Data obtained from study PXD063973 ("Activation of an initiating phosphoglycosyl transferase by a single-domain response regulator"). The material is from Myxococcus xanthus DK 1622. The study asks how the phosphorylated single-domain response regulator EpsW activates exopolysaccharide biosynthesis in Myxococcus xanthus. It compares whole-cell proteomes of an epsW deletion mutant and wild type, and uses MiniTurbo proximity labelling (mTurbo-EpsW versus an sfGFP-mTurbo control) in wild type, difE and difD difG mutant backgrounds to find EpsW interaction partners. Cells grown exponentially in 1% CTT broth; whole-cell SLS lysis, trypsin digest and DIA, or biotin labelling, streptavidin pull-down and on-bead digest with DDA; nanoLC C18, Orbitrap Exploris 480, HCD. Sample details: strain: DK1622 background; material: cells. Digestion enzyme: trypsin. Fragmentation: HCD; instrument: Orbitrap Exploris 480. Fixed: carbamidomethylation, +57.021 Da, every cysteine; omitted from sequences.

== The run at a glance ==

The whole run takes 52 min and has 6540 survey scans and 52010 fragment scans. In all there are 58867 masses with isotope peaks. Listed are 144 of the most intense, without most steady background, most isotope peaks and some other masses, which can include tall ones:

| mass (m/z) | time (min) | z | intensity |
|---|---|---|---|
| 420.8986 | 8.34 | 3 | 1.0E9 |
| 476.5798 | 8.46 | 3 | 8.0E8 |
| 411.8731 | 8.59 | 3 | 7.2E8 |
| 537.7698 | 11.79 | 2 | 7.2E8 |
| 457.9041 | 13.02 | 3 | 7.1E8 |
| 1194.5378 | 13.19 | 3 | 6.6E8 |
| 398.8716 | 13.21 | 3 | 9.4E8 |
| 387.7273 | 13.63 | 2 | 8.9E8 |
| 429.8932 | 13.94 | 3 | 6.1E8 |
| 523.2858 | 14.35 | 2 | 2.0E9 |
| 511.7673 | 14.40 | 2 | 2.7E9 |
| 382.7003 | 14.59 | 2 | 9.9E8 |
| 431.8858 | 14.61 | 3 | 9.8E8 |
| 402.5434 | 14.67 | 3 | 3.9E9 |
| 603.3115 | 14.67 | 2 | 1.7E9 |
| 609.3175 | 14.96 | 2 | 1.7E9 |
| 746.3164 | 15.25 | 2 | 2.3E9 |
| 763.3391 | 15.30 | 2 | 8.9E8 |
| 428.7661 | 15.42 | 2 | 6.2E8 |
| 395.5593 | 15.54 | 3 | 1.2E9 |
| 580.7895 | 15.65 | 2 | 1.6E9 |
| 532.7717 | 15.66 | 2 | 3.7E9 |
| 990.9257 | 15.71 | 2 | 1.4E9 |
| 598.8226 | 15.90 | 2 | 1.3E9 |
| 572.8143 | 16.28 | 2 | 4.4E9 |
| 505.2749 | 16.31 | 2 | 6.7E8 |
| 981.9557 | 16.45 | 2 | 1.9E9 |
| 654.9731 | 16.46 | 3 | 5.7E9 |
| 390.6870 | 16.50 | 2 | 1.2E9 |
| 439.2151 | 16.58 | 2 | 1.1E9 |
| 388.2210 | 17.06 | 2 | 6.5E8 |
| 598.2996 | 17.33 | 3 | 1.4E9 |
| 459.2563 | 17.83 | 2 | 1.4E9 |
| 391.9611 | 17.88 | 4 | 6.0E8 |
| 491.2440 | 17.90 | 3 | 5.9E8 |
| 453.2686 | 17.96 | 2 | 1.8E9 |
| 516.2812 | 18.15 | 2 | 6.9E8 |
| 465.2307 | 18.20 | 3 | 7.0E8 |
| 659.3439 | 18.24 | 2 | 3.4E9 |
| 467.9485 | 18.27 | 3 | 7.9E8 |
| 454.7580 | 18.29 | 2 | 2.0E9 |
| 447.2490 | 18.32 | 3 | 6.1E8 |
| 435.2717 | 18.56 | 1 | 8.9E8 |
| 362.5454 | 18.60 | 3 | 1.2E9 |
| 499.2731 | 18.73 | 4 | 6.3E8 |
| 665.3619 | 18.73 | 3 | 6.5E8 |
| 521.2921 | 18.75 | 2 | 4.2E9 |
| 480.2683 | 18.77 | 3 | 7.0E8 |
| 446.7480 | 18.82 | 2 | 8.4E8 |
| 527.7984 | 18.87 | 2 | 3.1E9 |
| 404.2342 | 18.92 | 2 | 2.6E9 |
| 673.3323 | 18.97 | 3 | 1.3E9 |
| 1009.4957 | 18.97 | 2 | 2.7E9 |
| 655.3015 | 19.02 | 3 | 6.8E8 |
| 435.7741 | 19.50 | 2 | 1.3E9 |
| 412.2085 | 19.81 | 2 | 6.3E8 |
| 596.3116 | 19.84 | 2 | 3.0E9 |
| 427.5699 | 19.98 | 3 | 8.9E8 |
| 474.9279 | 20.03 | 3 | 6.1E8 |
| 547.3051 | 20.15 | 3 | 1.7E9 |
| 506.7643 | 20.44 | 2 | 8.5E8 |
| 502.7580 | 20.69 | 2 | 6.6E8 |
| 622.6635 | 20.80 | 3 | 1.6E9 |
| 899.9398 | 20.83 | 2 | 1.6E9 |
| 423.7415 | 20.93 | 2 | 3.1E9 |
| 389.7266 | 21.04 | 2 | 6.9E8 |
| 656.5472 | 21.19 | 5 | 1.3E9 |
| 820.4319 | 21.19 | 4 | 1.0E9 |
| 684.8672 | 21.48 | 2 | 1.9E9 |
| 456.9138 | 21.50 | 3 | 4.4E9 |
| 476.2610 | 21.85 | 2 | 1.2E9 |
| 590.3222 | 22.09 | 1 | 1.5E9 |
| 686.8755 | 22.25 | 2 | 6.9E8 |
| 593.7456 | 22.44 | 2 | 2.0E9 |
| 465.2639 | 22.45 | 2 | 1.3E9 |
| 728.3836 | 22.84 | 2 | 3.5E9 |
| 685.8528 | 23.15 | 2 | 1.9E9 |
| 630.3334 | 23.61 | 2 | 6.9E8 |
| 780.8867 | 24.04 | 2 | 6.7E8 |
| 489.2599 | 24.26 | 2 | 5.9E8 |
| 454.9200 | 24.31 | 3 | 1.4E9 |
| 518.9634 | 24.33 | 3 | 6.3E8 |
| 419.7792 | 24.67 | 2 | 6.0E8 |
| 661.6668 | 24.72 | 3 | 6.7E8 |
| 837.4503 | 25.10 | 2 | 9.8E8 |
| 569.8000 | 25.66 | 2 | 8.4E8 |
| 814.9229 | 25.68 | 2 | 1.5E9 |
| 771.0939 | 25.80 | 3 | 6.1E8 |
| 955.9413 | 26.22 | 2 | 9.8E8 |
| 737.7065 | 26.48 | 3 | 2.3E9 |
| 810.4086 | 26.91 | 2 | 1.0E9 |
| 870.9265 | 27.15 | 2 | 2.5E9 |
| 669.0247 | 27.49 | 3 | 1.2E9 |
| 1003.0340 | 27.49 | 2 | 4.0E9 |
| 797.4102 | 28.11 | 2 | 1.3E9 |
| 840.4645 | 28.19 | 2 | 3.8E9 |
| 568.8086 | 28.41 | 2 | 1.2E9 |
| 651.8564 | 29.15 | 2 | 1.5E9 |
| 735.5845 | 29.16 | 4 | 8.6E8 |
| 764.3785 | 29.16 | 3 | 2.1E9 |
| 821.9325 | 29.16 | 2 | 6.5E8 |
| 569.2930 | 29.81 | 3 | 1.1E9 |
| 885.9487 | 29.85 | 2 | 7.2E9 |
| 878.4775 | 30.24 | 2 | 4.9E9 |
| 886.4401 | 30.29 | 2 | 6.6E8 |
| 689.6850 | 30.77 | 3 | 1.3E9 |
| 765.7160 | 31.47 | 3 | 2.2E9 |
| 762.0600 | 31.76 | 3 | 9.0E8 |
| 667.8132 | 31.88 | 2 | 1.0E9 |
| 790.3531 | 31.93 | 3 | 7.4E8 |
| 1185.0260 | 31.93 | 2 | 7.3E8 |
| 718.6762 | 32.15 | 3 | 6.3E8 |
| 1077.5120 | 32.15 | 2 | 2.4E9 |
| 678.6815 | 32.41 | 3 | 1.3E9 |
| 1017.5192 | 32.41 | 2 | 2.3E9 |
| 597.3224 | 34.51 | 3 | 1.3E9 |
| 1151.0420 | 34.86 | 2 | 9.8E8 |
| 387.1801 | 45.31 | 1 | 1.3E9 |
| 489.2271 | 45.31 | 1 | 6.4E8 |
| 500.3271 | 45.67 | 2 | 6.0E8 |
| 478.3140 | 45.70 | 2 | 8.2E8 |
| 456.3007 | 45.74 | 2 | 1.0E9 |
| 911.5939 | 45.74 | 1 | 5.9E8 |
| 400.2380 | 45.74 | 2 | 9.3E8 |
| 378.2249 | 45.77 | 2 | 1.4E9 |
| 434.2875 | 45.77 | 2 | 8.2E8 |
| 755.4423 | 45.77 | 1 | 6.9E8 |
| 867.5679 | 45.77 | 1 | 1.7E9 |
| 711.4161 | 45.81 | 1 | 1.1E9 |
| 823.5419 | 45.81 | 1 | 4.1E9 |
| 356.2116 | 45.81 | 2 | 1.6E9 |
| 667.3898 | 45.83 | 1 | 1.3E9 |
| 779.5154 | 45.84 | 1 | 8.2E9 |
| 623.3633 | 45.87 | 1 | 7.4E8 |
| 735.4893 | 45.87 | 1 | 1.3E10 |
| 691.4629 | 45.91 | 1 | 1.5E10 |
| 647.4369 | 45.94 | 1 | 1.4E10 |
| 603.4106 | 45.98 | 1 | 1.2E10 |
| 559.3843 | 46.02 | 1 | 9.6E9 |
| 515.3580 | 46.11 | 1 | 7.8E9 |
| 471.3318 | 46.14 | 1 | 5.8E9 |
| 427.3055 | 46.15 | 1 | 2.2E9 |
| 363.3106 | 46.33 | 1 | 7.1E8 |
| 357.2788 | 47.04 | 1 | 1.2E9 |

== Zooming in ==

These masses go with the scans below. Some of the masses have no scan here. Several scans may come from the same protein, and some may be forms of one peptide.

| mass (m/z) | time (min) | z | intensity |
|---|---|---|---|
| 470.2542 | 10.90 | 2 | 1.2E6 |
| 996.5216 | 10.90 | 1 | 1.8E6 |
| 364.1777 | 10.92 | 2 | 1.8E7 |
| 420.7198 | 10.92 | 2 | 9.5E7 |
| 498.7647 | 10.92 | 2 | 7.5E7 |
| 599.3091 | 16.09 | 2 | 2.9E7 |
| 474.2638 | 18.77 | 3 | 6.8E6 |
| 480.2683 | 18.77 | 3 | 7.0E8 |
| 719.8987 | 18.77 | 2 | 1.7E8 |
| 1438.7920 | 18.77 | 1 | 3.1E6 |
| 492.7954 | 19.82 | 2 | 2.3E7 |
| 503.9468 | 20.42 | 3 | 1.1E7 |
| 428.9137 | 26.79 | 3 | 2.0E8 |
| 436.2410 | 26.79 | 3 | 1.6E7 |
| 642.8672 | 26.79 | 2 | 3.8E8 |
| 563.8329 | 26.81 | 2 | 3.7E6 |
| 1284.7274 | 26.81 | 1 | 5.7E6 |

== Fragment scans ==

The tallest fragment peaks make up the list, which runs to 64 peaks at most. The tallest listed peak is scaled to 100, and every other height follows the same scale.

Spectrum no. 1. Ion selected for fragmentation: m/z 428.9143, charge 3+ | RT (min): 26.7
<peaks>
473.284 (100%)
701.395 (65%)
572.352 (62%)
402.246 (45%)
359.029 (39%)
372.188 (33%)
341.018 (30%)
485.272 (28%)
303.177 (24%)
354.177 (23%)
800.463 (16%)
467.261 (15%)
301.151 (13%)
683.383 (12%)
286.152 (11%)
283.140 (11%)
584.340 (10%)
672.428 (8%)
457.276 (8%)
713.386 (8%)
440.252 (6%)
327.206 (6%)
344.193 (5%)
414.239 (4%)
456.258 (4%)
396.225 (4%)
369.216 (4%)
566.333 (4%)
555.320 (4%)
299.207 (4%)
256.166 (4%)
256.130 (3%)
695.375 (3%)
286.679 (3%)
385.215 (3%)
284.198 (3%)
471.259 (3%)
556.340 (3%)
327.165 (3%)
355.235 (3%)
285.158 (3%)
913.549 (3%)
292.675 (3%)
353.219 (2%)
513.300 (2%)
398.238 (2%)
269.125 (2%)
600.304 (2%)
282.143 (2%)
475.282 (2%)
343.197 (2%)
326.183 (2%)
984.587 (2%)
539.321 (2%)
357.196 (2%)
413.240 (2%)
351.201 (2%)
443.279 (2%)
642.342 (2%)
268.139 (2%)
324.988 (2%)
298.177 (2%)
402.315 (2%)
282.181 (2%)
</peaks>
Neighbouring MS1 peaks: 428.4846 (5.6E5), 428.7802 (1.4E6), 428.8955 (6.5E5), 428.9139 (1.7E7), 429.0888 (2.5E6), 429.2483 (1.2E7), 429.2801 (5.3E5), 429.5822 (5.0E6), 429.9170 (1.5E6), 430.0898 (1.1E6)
Candidates, best first:
  SAAAALVEVAVQR (0.99)
Assigned peaks: y2 303.177; y3 402.246; y4 473.284; y5 572.352; y5^2 286.679; y6 701.395; y6^2 351.201; y7 800.463; y8 913.549; y8^2 457.276; y9 984.587; b4 301.151; b5 372.188; b6 485.272; b7 584.340; b8 713.386; y2-17 286.152; y4-17 456.258; y5-17 555.320; y6-18 683.383; b4-18 283.140; b5-18 354.177; b6-18 467.261; b7-18 566.333; b8-18 695.375; a5 344.193; int(AAL) 256.166; int(ALV) 284.198; int(AAAA) 285.158; int(AALV) 355.235; int(VAVQ) 398.238; int(ALVE) 413.240

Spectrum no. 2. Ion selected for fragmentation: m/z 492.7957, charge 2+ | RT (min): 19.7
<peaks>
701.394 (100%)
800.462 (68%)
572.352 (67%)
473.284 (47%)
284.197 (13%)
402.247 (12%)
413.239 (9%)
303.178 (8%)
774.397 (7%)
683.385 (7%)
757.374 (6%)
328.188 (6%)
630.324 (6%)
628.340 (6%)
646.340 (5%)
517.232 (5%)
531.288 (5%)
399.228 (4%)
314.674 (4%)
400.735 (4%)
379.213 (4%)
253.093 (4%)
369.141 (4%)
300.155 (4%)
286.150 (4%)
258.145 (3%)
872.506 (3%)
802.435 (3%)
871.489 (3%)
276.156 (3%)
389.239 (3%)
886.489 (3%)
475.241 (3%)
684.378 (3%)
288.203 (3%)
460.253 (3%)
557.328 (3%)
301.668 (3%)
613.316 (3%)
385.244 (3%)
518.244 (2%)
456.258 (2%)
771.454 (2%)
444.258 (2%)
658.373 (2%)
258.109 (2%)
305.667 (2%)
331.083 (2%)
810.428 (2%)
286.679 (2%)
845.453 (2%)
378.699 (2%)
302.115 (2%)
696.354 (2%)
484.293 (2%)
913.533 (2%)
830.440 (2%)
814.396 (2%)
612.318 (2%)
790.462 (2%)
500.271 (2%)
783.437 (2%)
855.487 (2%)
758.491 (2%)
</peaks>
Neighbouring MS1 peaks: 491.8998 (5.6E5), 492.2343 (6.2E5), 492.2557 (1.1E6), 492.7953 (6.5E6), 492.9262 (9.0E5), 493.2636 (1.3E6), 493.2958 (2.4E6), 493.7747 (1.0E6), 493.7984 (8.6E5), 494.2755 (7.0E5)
Compared with scan 1, the neutral mass is about 300.14 Da lighter. Recurring here: that scan's y2, y3, y4, y5, y5^2, y6 and y7. Shifted by that mass: scan 1's b7 to 284.197 (b3 here), b8 to 413.239 (b4 here).
Candidates, best first:
  ALVEVAVQR (0.99)
Assigned peaks: y2 303.178; y3 402.247; y4 473.284; y5 572.352; y5^2 286.679; y6 701.394; y7 800.462; y7^2 400.735; b3 284.197; b4 413.239; y2-17 286.150; y4-17 456.258; y6-18 683.385; y7-17 783.437; a4 385.244; int(EVA) 300.155; int(VEV) 328.188

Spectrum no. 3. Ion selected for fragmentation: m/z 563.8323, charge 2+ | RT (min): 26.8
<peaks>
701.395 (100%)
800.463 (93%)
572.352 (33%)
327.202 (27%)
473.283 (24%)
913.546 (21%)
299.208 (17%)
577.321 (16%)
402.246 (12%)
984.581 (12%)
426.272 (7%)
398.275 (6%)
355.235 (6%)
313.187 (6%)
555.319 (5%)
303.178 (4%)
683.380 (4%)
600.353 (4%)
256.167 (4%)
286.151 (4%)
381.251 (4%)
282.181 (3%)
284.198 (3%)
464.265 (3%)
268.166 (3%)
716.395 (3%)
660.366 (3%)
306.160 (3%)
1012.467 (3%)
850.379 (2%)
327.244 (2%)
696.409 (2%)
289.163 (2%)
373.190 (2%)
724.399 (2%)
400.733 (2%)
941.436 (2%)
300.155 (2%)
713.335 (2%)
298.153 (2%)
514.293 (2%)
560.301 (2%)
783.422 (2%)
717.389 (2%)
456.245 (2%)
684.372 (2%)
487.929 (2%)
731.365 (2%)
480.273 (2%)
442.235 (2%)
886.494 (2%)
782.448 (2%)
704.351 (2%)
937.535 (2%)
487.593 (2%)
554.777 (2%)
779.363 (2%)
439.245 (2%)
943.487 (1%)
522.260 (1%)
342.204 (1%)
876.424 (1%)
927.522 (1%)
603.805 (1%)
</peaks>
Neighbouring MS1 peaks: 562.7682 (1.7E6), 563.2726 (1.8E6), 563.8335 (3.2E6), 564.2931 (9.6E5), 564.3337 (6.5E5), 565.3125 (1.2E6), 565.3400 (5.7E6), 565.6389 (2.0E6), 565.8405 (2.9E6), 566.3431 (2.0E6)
Against scan 2, this peptide measures about 142.07 Da heavier. Shared peaks include that scan's y2, y3, y4, y5, y6, y7 and y7^2. Shifted by that mass: that scan's b3 to 426.272 (b5 here), b4 to 555.319 (b6 here).
Candidates, best first:
  AAALVEVAVQR (0.99)
Assigned peaks: y2 303.178; y3 402.246; y4 473.283; y5 572.352; y6 701.395; y7 800.463; y7^2 400.733; y8 913.546; y9 984.581; b4 327.202; b5 426.272; b6 555.319; y2-17 286.151; y6-18 683.380; y6-17 684.372; y7-18 782.448; a4 299.208; a5 398.275; int(AAL) 256.167; int(ALV) 284.198; int(EVA) 300.155; int(LVE) 342.204; int(AALV) 355.235

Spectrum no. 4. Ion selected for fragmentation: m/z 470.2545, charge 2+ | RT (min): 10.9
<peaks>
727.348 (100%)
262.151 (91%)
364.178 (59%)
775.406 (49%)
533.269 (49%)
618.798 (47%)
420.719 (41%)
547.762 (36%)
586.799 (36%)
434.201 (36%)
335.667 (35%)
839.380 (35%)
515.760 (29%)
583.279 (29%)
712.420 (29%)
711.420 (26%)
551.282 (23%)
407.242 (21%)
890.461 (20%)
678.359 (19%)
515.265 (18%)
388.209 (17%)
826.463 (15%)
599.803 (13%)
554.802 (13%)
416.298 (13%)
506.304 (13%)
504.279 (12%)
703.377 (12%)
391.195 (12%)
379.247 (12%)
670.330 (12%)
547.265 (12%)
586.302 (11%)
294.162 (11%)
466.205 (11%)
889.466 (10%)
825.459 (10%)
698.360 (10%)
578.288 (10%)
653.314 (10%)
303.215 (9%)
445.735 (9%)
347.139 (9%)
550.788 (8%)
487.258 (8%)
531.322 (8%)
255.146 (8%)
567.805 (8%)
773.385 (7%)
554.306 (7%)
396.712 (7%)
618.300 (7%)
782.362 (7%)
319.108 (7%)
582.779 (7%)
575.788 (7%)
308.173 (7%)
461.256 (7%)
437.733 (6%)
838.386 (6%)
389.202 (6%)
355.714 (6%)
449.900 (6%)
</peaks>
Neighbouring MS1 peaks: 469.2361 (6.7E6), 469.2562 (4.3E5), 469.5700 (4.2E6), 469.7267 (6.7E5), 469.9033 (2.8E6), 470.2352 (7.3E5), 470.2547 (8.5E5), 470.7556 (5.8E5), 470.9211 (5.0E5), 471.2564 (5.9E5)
Candidates, best first:
  VIGHVGDSR (0.99)
Assigned peaks: y2 262.151; y4 434.201; y5 533.269; y6 670.330; y6^2 335.667; y7 727.348; y7^2 364.178; y8^2 420.719; b4 407.242; b5 506.304; b7 678.359; y5-18 515.265; a4 379.247; int(IGH) 308.173

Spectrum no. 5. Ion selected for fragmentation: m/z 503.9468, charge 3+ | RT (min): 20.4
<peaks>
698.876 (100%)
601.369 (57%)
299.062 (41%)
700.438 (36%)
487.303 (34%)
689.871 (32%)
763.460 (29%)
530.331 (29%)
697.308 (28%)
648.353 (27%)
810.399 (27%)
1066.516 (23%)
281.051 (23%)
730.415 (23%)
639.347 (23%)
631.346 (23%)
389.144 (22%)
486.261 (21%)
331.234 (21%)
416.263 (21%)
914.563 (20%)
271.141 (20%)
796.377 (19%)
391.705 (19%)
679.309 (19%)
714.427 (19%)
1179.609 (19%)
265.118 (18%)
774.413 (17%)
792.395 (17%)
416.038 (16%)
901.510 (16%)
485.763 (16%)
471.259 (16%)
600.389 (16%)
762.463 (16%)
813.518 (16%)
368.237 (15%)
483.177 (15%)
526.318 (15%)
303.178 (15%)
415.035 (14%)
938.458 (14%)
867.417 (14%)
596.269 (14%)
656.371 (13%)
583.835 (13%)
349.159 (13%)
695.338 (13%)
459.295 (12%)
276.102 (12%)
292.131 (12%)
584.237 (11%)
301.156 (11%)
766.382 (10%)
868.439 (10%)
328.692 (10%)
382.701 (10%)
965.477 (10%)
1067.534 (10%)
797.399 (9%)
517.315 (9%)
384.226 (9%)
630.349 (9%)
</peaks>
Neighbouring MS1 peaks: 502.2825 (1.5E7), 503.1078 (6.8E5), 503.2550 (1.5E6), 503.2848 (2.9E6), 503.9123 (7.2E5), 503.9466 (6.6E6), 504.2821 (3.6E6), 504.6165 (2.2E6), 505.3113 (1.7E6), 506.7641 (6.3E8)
Candidates, best first:
  LTEDHTLVAAQLKA (0.99)
Assigned peaks: y3 331.234; y4 459.295; y5 530.331; y6 601.369; y7 700.438; y8 813.518; y9 914.563; y10^2 526.318; y11^2 583.835; y12^2 648.353; y13^2 698.876; b5 596.269; b6 697.308; b6^2 349.159; b7 810.399; b11 1179.609; y10-18^2 517.315; y12-18^2 639.347; y13-18^2 689.871; b6-18 679.309; b7-18 792.395; int(AAQ) 271.141; int(AAQL) 384.226

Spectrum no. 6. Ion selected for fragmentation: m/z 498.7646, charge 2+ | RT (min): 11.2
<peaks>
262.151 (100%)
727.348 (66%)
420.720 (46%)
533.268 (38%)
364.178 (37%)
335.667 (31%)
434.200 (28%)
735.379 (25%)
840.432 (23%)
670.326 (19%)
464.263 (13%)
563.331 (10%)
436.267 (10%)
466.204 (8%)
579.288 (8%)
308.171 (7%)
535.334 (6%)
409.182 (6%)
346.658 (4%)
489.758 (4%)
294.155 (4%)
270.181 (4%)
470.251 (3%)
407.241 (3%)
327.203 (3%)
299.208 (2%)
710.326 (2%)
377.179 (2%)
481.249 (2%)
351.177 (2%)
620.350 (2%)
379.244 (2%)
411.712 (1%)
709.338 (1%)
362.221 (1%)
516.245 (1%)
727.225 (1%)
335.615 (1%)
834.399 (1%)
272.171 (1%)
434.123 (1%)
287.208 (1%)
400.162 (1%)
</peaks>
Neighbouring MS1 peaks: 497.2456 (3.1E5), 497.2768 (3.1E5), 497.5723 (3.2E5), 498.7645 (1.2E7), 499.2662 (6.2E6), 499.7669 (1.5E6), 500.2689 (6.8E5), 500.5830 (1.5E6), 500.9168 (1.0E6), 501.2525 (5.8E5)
Compared with scan 4, the neutral mass is about 57.02 Da heavier. The two peak together, so the shorter may have broken off the longer in the ion source. The peaks in common include scan 4's y2, y4, y5, y6, y6^2, y7, y7^2 and y8^2. Moved by the same mass: scan 4's b4 to 464.263 (b5 here), b5 to 563.331 (b6 here), b7 to 735.379 (b8 here).
Candidates, best first:
  GVIGHVGDSR (0.99)
Assigned peaks: y2 262.151; y3 377.179; y4 434.200; y5 533.268; y6 670.326; y6^2 335.667; y7 727.348; y7^2 364.178; y8 840.432; y8^2 420.720; y9^2 470.251; b3 270.181; b4 327.203; b5 464.263; b6 563.331; b7 620.350; b8 735.379; b9^2 411.712; y5-17 516.245; y7-18 709.338; y7-17 710.326; a4 299.208; a5 436.267; a6 535.334; precursor-18^2 489.758; int(GHV) 294.155; int(IGH) 308.171; int(GHVG) 351.177; int(VIGH) 407.241; int(HVGD) 409.182

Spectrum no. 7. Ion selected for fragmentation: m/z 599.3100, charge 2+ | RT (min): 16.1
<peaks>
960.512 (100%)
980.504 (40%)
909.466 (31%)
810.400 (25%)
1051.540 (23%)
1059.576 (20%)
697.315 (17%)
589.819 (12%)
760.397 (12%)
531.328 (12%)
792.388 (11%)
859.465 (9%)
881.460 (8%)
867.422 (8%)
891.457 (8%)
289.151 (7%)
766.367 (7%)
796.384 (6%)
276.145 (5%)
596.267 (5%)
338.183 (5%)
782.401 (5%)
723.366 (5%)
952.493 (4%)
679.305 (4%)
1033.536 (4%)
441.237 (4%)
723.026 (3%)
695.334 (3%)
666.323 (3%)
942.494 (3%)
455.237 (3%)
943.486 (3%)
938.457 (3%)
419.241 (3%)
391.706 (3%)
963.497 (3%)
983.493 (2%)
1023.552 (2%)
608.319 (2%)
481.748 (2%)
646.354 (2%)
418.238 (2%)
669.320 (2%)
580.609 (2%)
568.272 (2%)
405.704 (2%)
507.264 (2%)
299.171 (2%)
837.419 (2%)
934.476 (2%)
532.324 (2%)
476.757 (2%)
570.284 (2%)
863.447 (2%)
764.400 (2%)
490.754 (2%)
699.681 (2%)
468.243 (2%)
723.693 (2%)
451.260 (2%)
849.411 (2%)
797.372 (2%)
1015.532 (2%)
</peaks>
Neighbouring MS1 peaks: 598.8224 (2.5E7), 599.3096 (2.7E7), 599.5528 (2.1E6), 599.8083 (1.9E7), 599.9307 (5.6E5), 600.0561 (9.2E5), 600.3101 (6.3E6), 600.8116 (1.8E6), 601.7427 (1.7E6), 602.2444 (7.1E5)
Against scan 5, this peptide measures about 312.21 Da lighter. The peaks in common include that scan's b5, b6 and b7. Shifted by that mass: that scan's y6 to 289.151 (y3 here).
Candidates, best first:
  LTEDHTLVAAQ (0.99)
Assigned peaks: y3 289.151; b5 596.267; b6 697.315; b7 810.400; b7^2 405.704; b8 909.466; b8^2 455.237; b9 980.504; b9^2 490.754; b10 1051.540; b6-18 679.305; b7-18 792.388; b8-18 891.457; b9-18^2 481.748; b10-18 1033.536; a5 568.272; a6 669.320; a7 782.401; a10 1023.552

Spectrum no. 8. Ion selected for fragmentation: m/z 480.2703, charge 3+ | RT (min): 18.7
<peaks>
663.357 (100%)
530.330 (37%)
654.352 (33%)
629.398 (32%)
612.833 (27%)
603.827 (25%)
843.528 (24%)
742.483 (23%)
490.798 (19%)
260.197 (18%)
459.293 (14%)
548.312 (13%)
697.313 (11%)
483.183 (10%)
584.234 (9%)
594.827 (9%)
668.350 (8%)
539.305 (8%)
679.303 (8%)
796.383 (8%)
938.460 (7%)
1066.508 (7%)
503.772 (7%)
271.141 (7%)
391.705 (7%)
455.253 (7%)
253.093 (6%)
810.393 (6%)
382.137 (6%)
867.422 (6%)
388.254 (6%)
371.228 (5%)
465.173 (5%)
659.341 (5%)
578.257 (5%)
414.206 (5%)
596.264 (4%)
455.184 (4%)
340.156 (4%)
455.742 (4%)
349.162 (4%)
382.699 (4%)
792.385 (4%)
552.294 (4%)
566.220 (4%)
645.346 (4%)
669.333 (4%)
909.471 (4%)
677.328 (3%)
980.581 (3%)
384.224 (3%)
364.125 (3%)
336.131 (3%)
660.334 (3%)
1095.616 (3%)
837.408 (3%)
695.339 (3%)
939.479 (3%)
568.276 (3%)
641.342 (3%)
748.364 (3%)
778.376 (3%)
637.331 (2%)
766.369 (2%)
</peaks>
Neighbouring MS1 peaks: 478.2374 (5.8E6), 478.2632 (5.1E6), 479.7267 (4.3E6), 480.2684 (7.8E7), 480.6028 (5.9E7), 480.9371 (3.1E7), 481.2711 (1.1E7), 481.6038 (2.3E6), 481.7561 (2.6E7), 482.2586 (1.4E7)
Against scan 5, this peptide measures about 71.03 Da lighter. Shared peaks include scan 5's b5, b6, b6^2 and b7. Moved by the same mass: scan 5's y3 to 260.197 (y2 here), y5 to 459.293 (y4 here), y6 to 530.330 (y5 here), y7 to 629.398 (y6 here), y8 to 742.483 (y7 here).
Candidates, best first:
  LTEDHTLVAAQLK (0.99)
Assigned peaks: y2 260.197; y3 388.254; y4 459.293; y5 530.330; y6 629.398; y7 742.483; y8 843.528; y9 980.581; y9^2 490.798; y10 1095.616; y10^2 548.312; y11^2 612.833; y12^2 663.357; b5 596.264; b6 697.313; b6^2 349.162; b7 810.393; b8 909.471; y3-17 371.228; y10-18^2 539.305; y11-18^2 603.827; y12-18^2 654.352; b5-18 578.257; b6-18 679.303; b6-18^2 340.156; b7-18 792.385; a5 568.276; int(DH) 253.093; int(AAQ) 271.141; int(EDH-18) 364.125; int(EDH) 382.137; int(AAQL) 384.224; int(TEDH) 483.183

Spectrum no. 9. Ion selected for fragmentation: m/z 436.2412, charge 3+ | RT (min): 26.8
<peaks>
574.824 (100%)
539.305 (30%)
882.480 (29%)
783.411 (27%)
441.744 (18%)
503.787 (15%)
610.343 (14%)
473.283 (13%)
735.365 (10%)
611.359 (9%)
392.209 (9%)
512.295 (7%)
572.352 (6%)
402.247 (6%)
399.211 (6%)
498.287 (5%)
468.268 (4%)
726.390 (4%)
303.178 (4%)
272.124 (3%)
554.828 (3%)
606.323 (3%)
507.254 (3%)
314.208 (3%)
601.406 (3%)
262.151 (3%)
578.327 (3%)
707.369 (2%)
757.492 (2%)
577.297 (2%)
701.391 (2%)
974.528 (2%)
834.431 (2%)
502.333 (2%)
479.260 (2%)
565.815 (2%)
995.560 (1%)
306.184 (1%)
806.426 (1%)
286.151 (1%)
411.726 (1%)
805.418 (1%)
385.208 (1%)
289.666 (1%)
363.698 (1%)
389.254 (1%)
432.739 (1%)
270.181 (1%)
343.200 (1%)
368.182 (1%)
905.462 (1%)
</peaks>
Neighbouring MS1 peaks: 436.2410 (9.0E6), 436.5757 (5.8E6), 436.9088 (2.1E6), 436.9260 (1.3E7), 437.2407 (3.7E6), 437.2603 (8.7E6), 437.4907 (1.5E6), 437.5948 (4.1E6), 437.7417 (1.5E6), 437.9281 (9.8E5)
Candidates, best first: no confident match

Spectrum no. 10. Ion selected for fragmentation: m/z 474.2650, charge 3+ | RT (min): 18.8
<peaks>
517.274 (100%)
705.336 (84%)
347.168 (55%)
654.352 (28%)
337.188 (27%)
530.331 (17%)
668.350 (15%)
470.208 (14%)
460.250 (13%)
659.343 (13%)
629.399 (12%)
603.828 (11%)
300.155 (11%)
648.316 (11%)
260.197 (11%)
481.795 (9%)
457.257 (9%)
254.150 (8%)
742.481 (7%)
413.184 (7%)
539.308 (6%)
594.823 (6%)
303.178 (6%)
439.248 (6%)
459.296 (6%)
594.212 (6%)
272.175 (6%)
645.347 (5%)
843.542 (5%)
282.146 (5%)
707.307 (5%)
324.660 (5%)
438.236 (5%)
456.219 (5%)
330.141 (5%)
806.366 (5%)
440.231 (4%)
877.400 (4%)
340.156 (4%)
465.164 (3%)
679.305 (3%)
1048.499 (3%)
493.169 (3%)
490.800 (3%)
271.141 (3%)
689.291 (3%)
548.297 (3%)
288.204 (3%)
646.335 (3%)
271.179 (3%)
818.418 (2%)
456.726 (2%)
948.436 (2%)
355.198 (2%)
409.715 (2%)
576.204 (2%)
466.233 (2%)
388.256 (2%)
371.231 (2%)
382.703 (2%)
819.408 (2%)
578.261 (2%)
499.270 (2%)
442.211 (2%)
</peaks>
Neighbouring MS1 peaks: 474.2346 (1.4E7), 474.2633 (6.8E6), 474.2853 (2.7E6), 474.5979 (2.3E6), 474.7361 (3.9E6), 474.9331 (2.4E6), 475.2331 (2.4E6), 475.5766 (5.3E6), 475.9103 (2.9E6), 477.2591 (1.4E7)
Compared with scan 8, the neutral mass is about 18.02 Da lighter. The peaks in common include that scan's y2, y3, y4, y5, y6, y7 and y9^2. Moved by the same mass, divided by the ion's charge: scan 8's b5 to 578.261, b6 to 679.305, b6^2 to 340.156, y10^2 to 539.308, y11^2 to 603.828.
Candidates, best first:
  LTED(-18.01)HTLVAAQLK (0.70)
  LTEDHT(-18.01)LVAAQLK (0.15)
  LTE(-18.01)DHTLVAAQLK (0.05)
Assigned peaks (first sequence): y2 260.197; y3 388.256; y4 459.296; y5 530.331; y6 629.399; y7 742.481; y9^2 490.800; y10^2 539.308; y11^2 603.828; y12^2 654.352; b5 578.261; b6 679.305; b6^2 340.156; b10^2 517.274; y3-17 371.231; y9-18^2 481.795; y11-18^2 594.823; y12-18^2 645.347; int(AAQ) 271.141

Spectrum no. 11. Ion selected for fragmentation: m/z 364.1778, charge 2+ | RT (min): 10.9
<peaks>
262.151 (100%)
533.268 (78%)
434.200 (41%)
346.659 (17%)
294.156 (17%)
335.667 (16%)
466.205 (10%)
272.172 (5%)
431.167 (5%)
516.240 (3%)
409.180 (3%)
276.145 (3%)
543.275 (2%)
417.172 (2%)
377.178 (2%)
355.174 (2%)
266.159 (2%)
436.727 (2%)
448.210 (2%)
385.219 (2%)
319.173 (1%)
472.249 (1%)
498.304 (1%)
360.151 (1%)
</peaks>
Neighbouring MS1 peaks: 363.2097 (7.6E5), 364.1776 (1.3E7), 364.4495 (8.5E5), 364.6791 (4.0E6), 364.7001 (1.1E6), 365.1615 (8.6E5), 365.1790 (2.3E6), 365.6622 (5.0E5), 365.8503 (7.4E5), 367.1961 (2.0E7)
Compared with scan 4, this peptide measures about 212.15 Da lighter. The two peak together, so the shorter may have broken off the longer in the ion source. Recurring here: that scan's y2, y4, y5 and y6^2. Moved by the same mass: that scan's b5 to 294.156 (b3 here), b7 to 466.205 (b5 here).
Candidates, best first:
  GHVGDSR (0.99)
Assigned peaks: y2 262.151; y3 377.178; y4 434.200; y5 533.268; y6^2 335.667; b3 294.156; b5 466.205; y3-17 360.151; y4-17 417.172; y5-17 516.240; b3-18 276.145; a3 266.159; precursor-18^2 355.174; int(HVGD) 409.180

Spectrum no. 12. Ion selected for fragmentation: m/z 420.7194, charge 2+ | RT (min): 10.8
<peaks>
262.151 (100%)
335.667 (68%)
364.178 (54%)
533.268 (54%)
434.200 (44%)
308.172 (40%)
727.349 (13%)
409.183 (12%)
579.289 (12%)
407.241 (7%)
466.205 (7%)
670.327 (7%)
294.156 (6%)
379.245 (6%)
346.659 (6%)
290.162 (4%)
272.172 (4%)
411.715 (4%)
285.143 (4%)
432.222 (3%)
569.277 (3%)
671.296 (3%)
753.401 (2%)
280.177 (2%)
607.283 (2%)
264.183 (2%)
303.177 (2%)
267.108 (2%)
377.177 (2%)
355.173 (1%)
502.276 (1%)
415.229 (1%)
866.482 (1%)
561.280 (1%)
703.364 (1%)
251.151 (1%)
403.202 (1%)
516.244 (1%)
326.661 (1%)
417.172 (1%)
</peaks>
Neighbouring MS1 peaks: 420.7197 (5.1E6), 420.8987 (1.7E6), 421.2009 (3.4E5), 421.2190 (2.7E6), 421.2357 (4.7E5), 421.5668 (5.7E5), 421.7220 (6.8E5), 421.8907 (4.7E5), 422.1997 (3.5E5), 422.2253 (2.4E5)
Compared with scan 4, the neutral mass is about 99.07 Da lighter. The two peak together, so the shorter may have broken off the longer in the ion source. The peaks in common include that scan's y2, y4, y5, y6, y6^2, y7 and y7^2. Shifted by that mass: scan 4's b4 to 308.172 (b3 here), b5 to 407.241 (b4 here), b7 to 579.289 (b6 here).
Candidates, best first:
  IGHVGDSR (0.99)
Assigned peaks: y2 262.151; y3 377.177; y4 434.200; y5 533.268; y6 670.327; y6^2 335.667; y7 727.349; y7^2 364.178; b3 308.172; b4 407.241; b6 579.289; y4-17 417.172; y5-17 516.244; y6-18^2 326.661; y7-18^2 355.173; b3-18 290.162; b6-18 561.280; a3 280.177; a4 379.245; precursor-18^2 411.715; int(GHV) 294.156; int(HVGD) 409.183

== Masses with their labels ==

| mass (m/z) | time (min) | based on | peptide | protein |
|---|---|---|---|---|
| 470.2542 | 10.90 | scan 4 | VIGHVGDSR | Protein phosphatase/cyclic nucleotide-binding domain protein (Q1D452) |
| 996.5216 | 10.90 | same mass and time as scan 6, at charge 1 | GVIGHVGDSR | Protein phosphatase/cyclic nucleotide-binding domain protein (Q1D452) |
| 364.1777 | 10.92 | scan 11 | GHVGDSR | Protein phosphatase/cyclic nucleotide-binding domain protein (Q1D452) |
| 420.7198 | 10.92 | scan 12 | IGHVGDSR | Protein phosphatase/cyclic nucleotide-binding domain protein (Q1D452) |
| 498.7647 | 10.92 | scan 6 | GVIGHVGDSR | Protein phosphatase/cyclic nucleotide-binding domain protein (Q1D452) |
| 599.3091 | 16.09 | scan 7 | LTEDHTLVAAQ | Protein phosphatase/cyclic nucleotide-binding domain protein (Q1D452) |
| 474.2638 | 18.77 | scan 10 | LTED(-18.01)HTLVAAQLK (site uncertain) | Protein phosphatase/cyclic nucleotide-binding domain protein (Q1D452) |
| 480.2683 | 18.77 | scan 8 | LTEDHTLVAAQLK | Protein phosphatase/cyclic nucleotide-binding domain protein (Q1D452) |
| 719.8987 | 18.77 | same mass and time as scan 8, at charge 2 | LTEDHTLVAAQLK | Protein phosphatase/cyclic nucleotide-binding domain protein (Q1D452) |
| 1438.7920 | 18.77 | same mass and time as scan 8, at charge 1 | LTEDHTLVAAQLK | Protein phosphatase/cyclic nucleotide-binding domain protein (Q1D452) |
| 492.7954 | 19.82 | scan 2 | ALVEVAVQR | Protein phosphatase/cyclic nucleotide-binding domain protein (Q1D452) |
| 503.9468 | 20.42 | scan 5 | LTEDHTLVAAQLKA | Protein phosphatase/cyclic nucleotide-binding domain protein (Q1D452) |
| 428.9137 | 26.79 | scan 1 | SAAAALVEVAVQR | Protein phosphatase/cyclic nucleotide-binding domain protein (Q1D452) |
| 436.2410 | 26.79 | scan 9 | unknown | - |
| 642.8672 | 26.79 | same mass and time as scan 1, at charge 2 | SAAAALVEVAVQR | Protein phosphatase/cyclic nucleotide-binding domain protein (Q1D452) |
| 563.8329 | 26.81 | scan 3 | AAALVEVAVQR | Protein phosphatase/cyclic nucleotide-binding domain protein (Q1D452) |
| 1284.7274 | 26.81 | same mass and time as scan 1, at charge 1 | SAAAALVEVAVQR | Protein phosphatase/cyclic nucleotide-binding domain protein (Q1D452) |

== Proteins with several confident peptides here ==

- Scans 1, 2, 3, 4, 5, 6, 7, 8, 10, 11 and 12: 10 peptides of Protein phosphatase/cyclic nucleotide-binding domain protein (MXAN_4398, Q1D452). These scans cover residues 80-92, 124-133 and 145-158 of its 424 residues.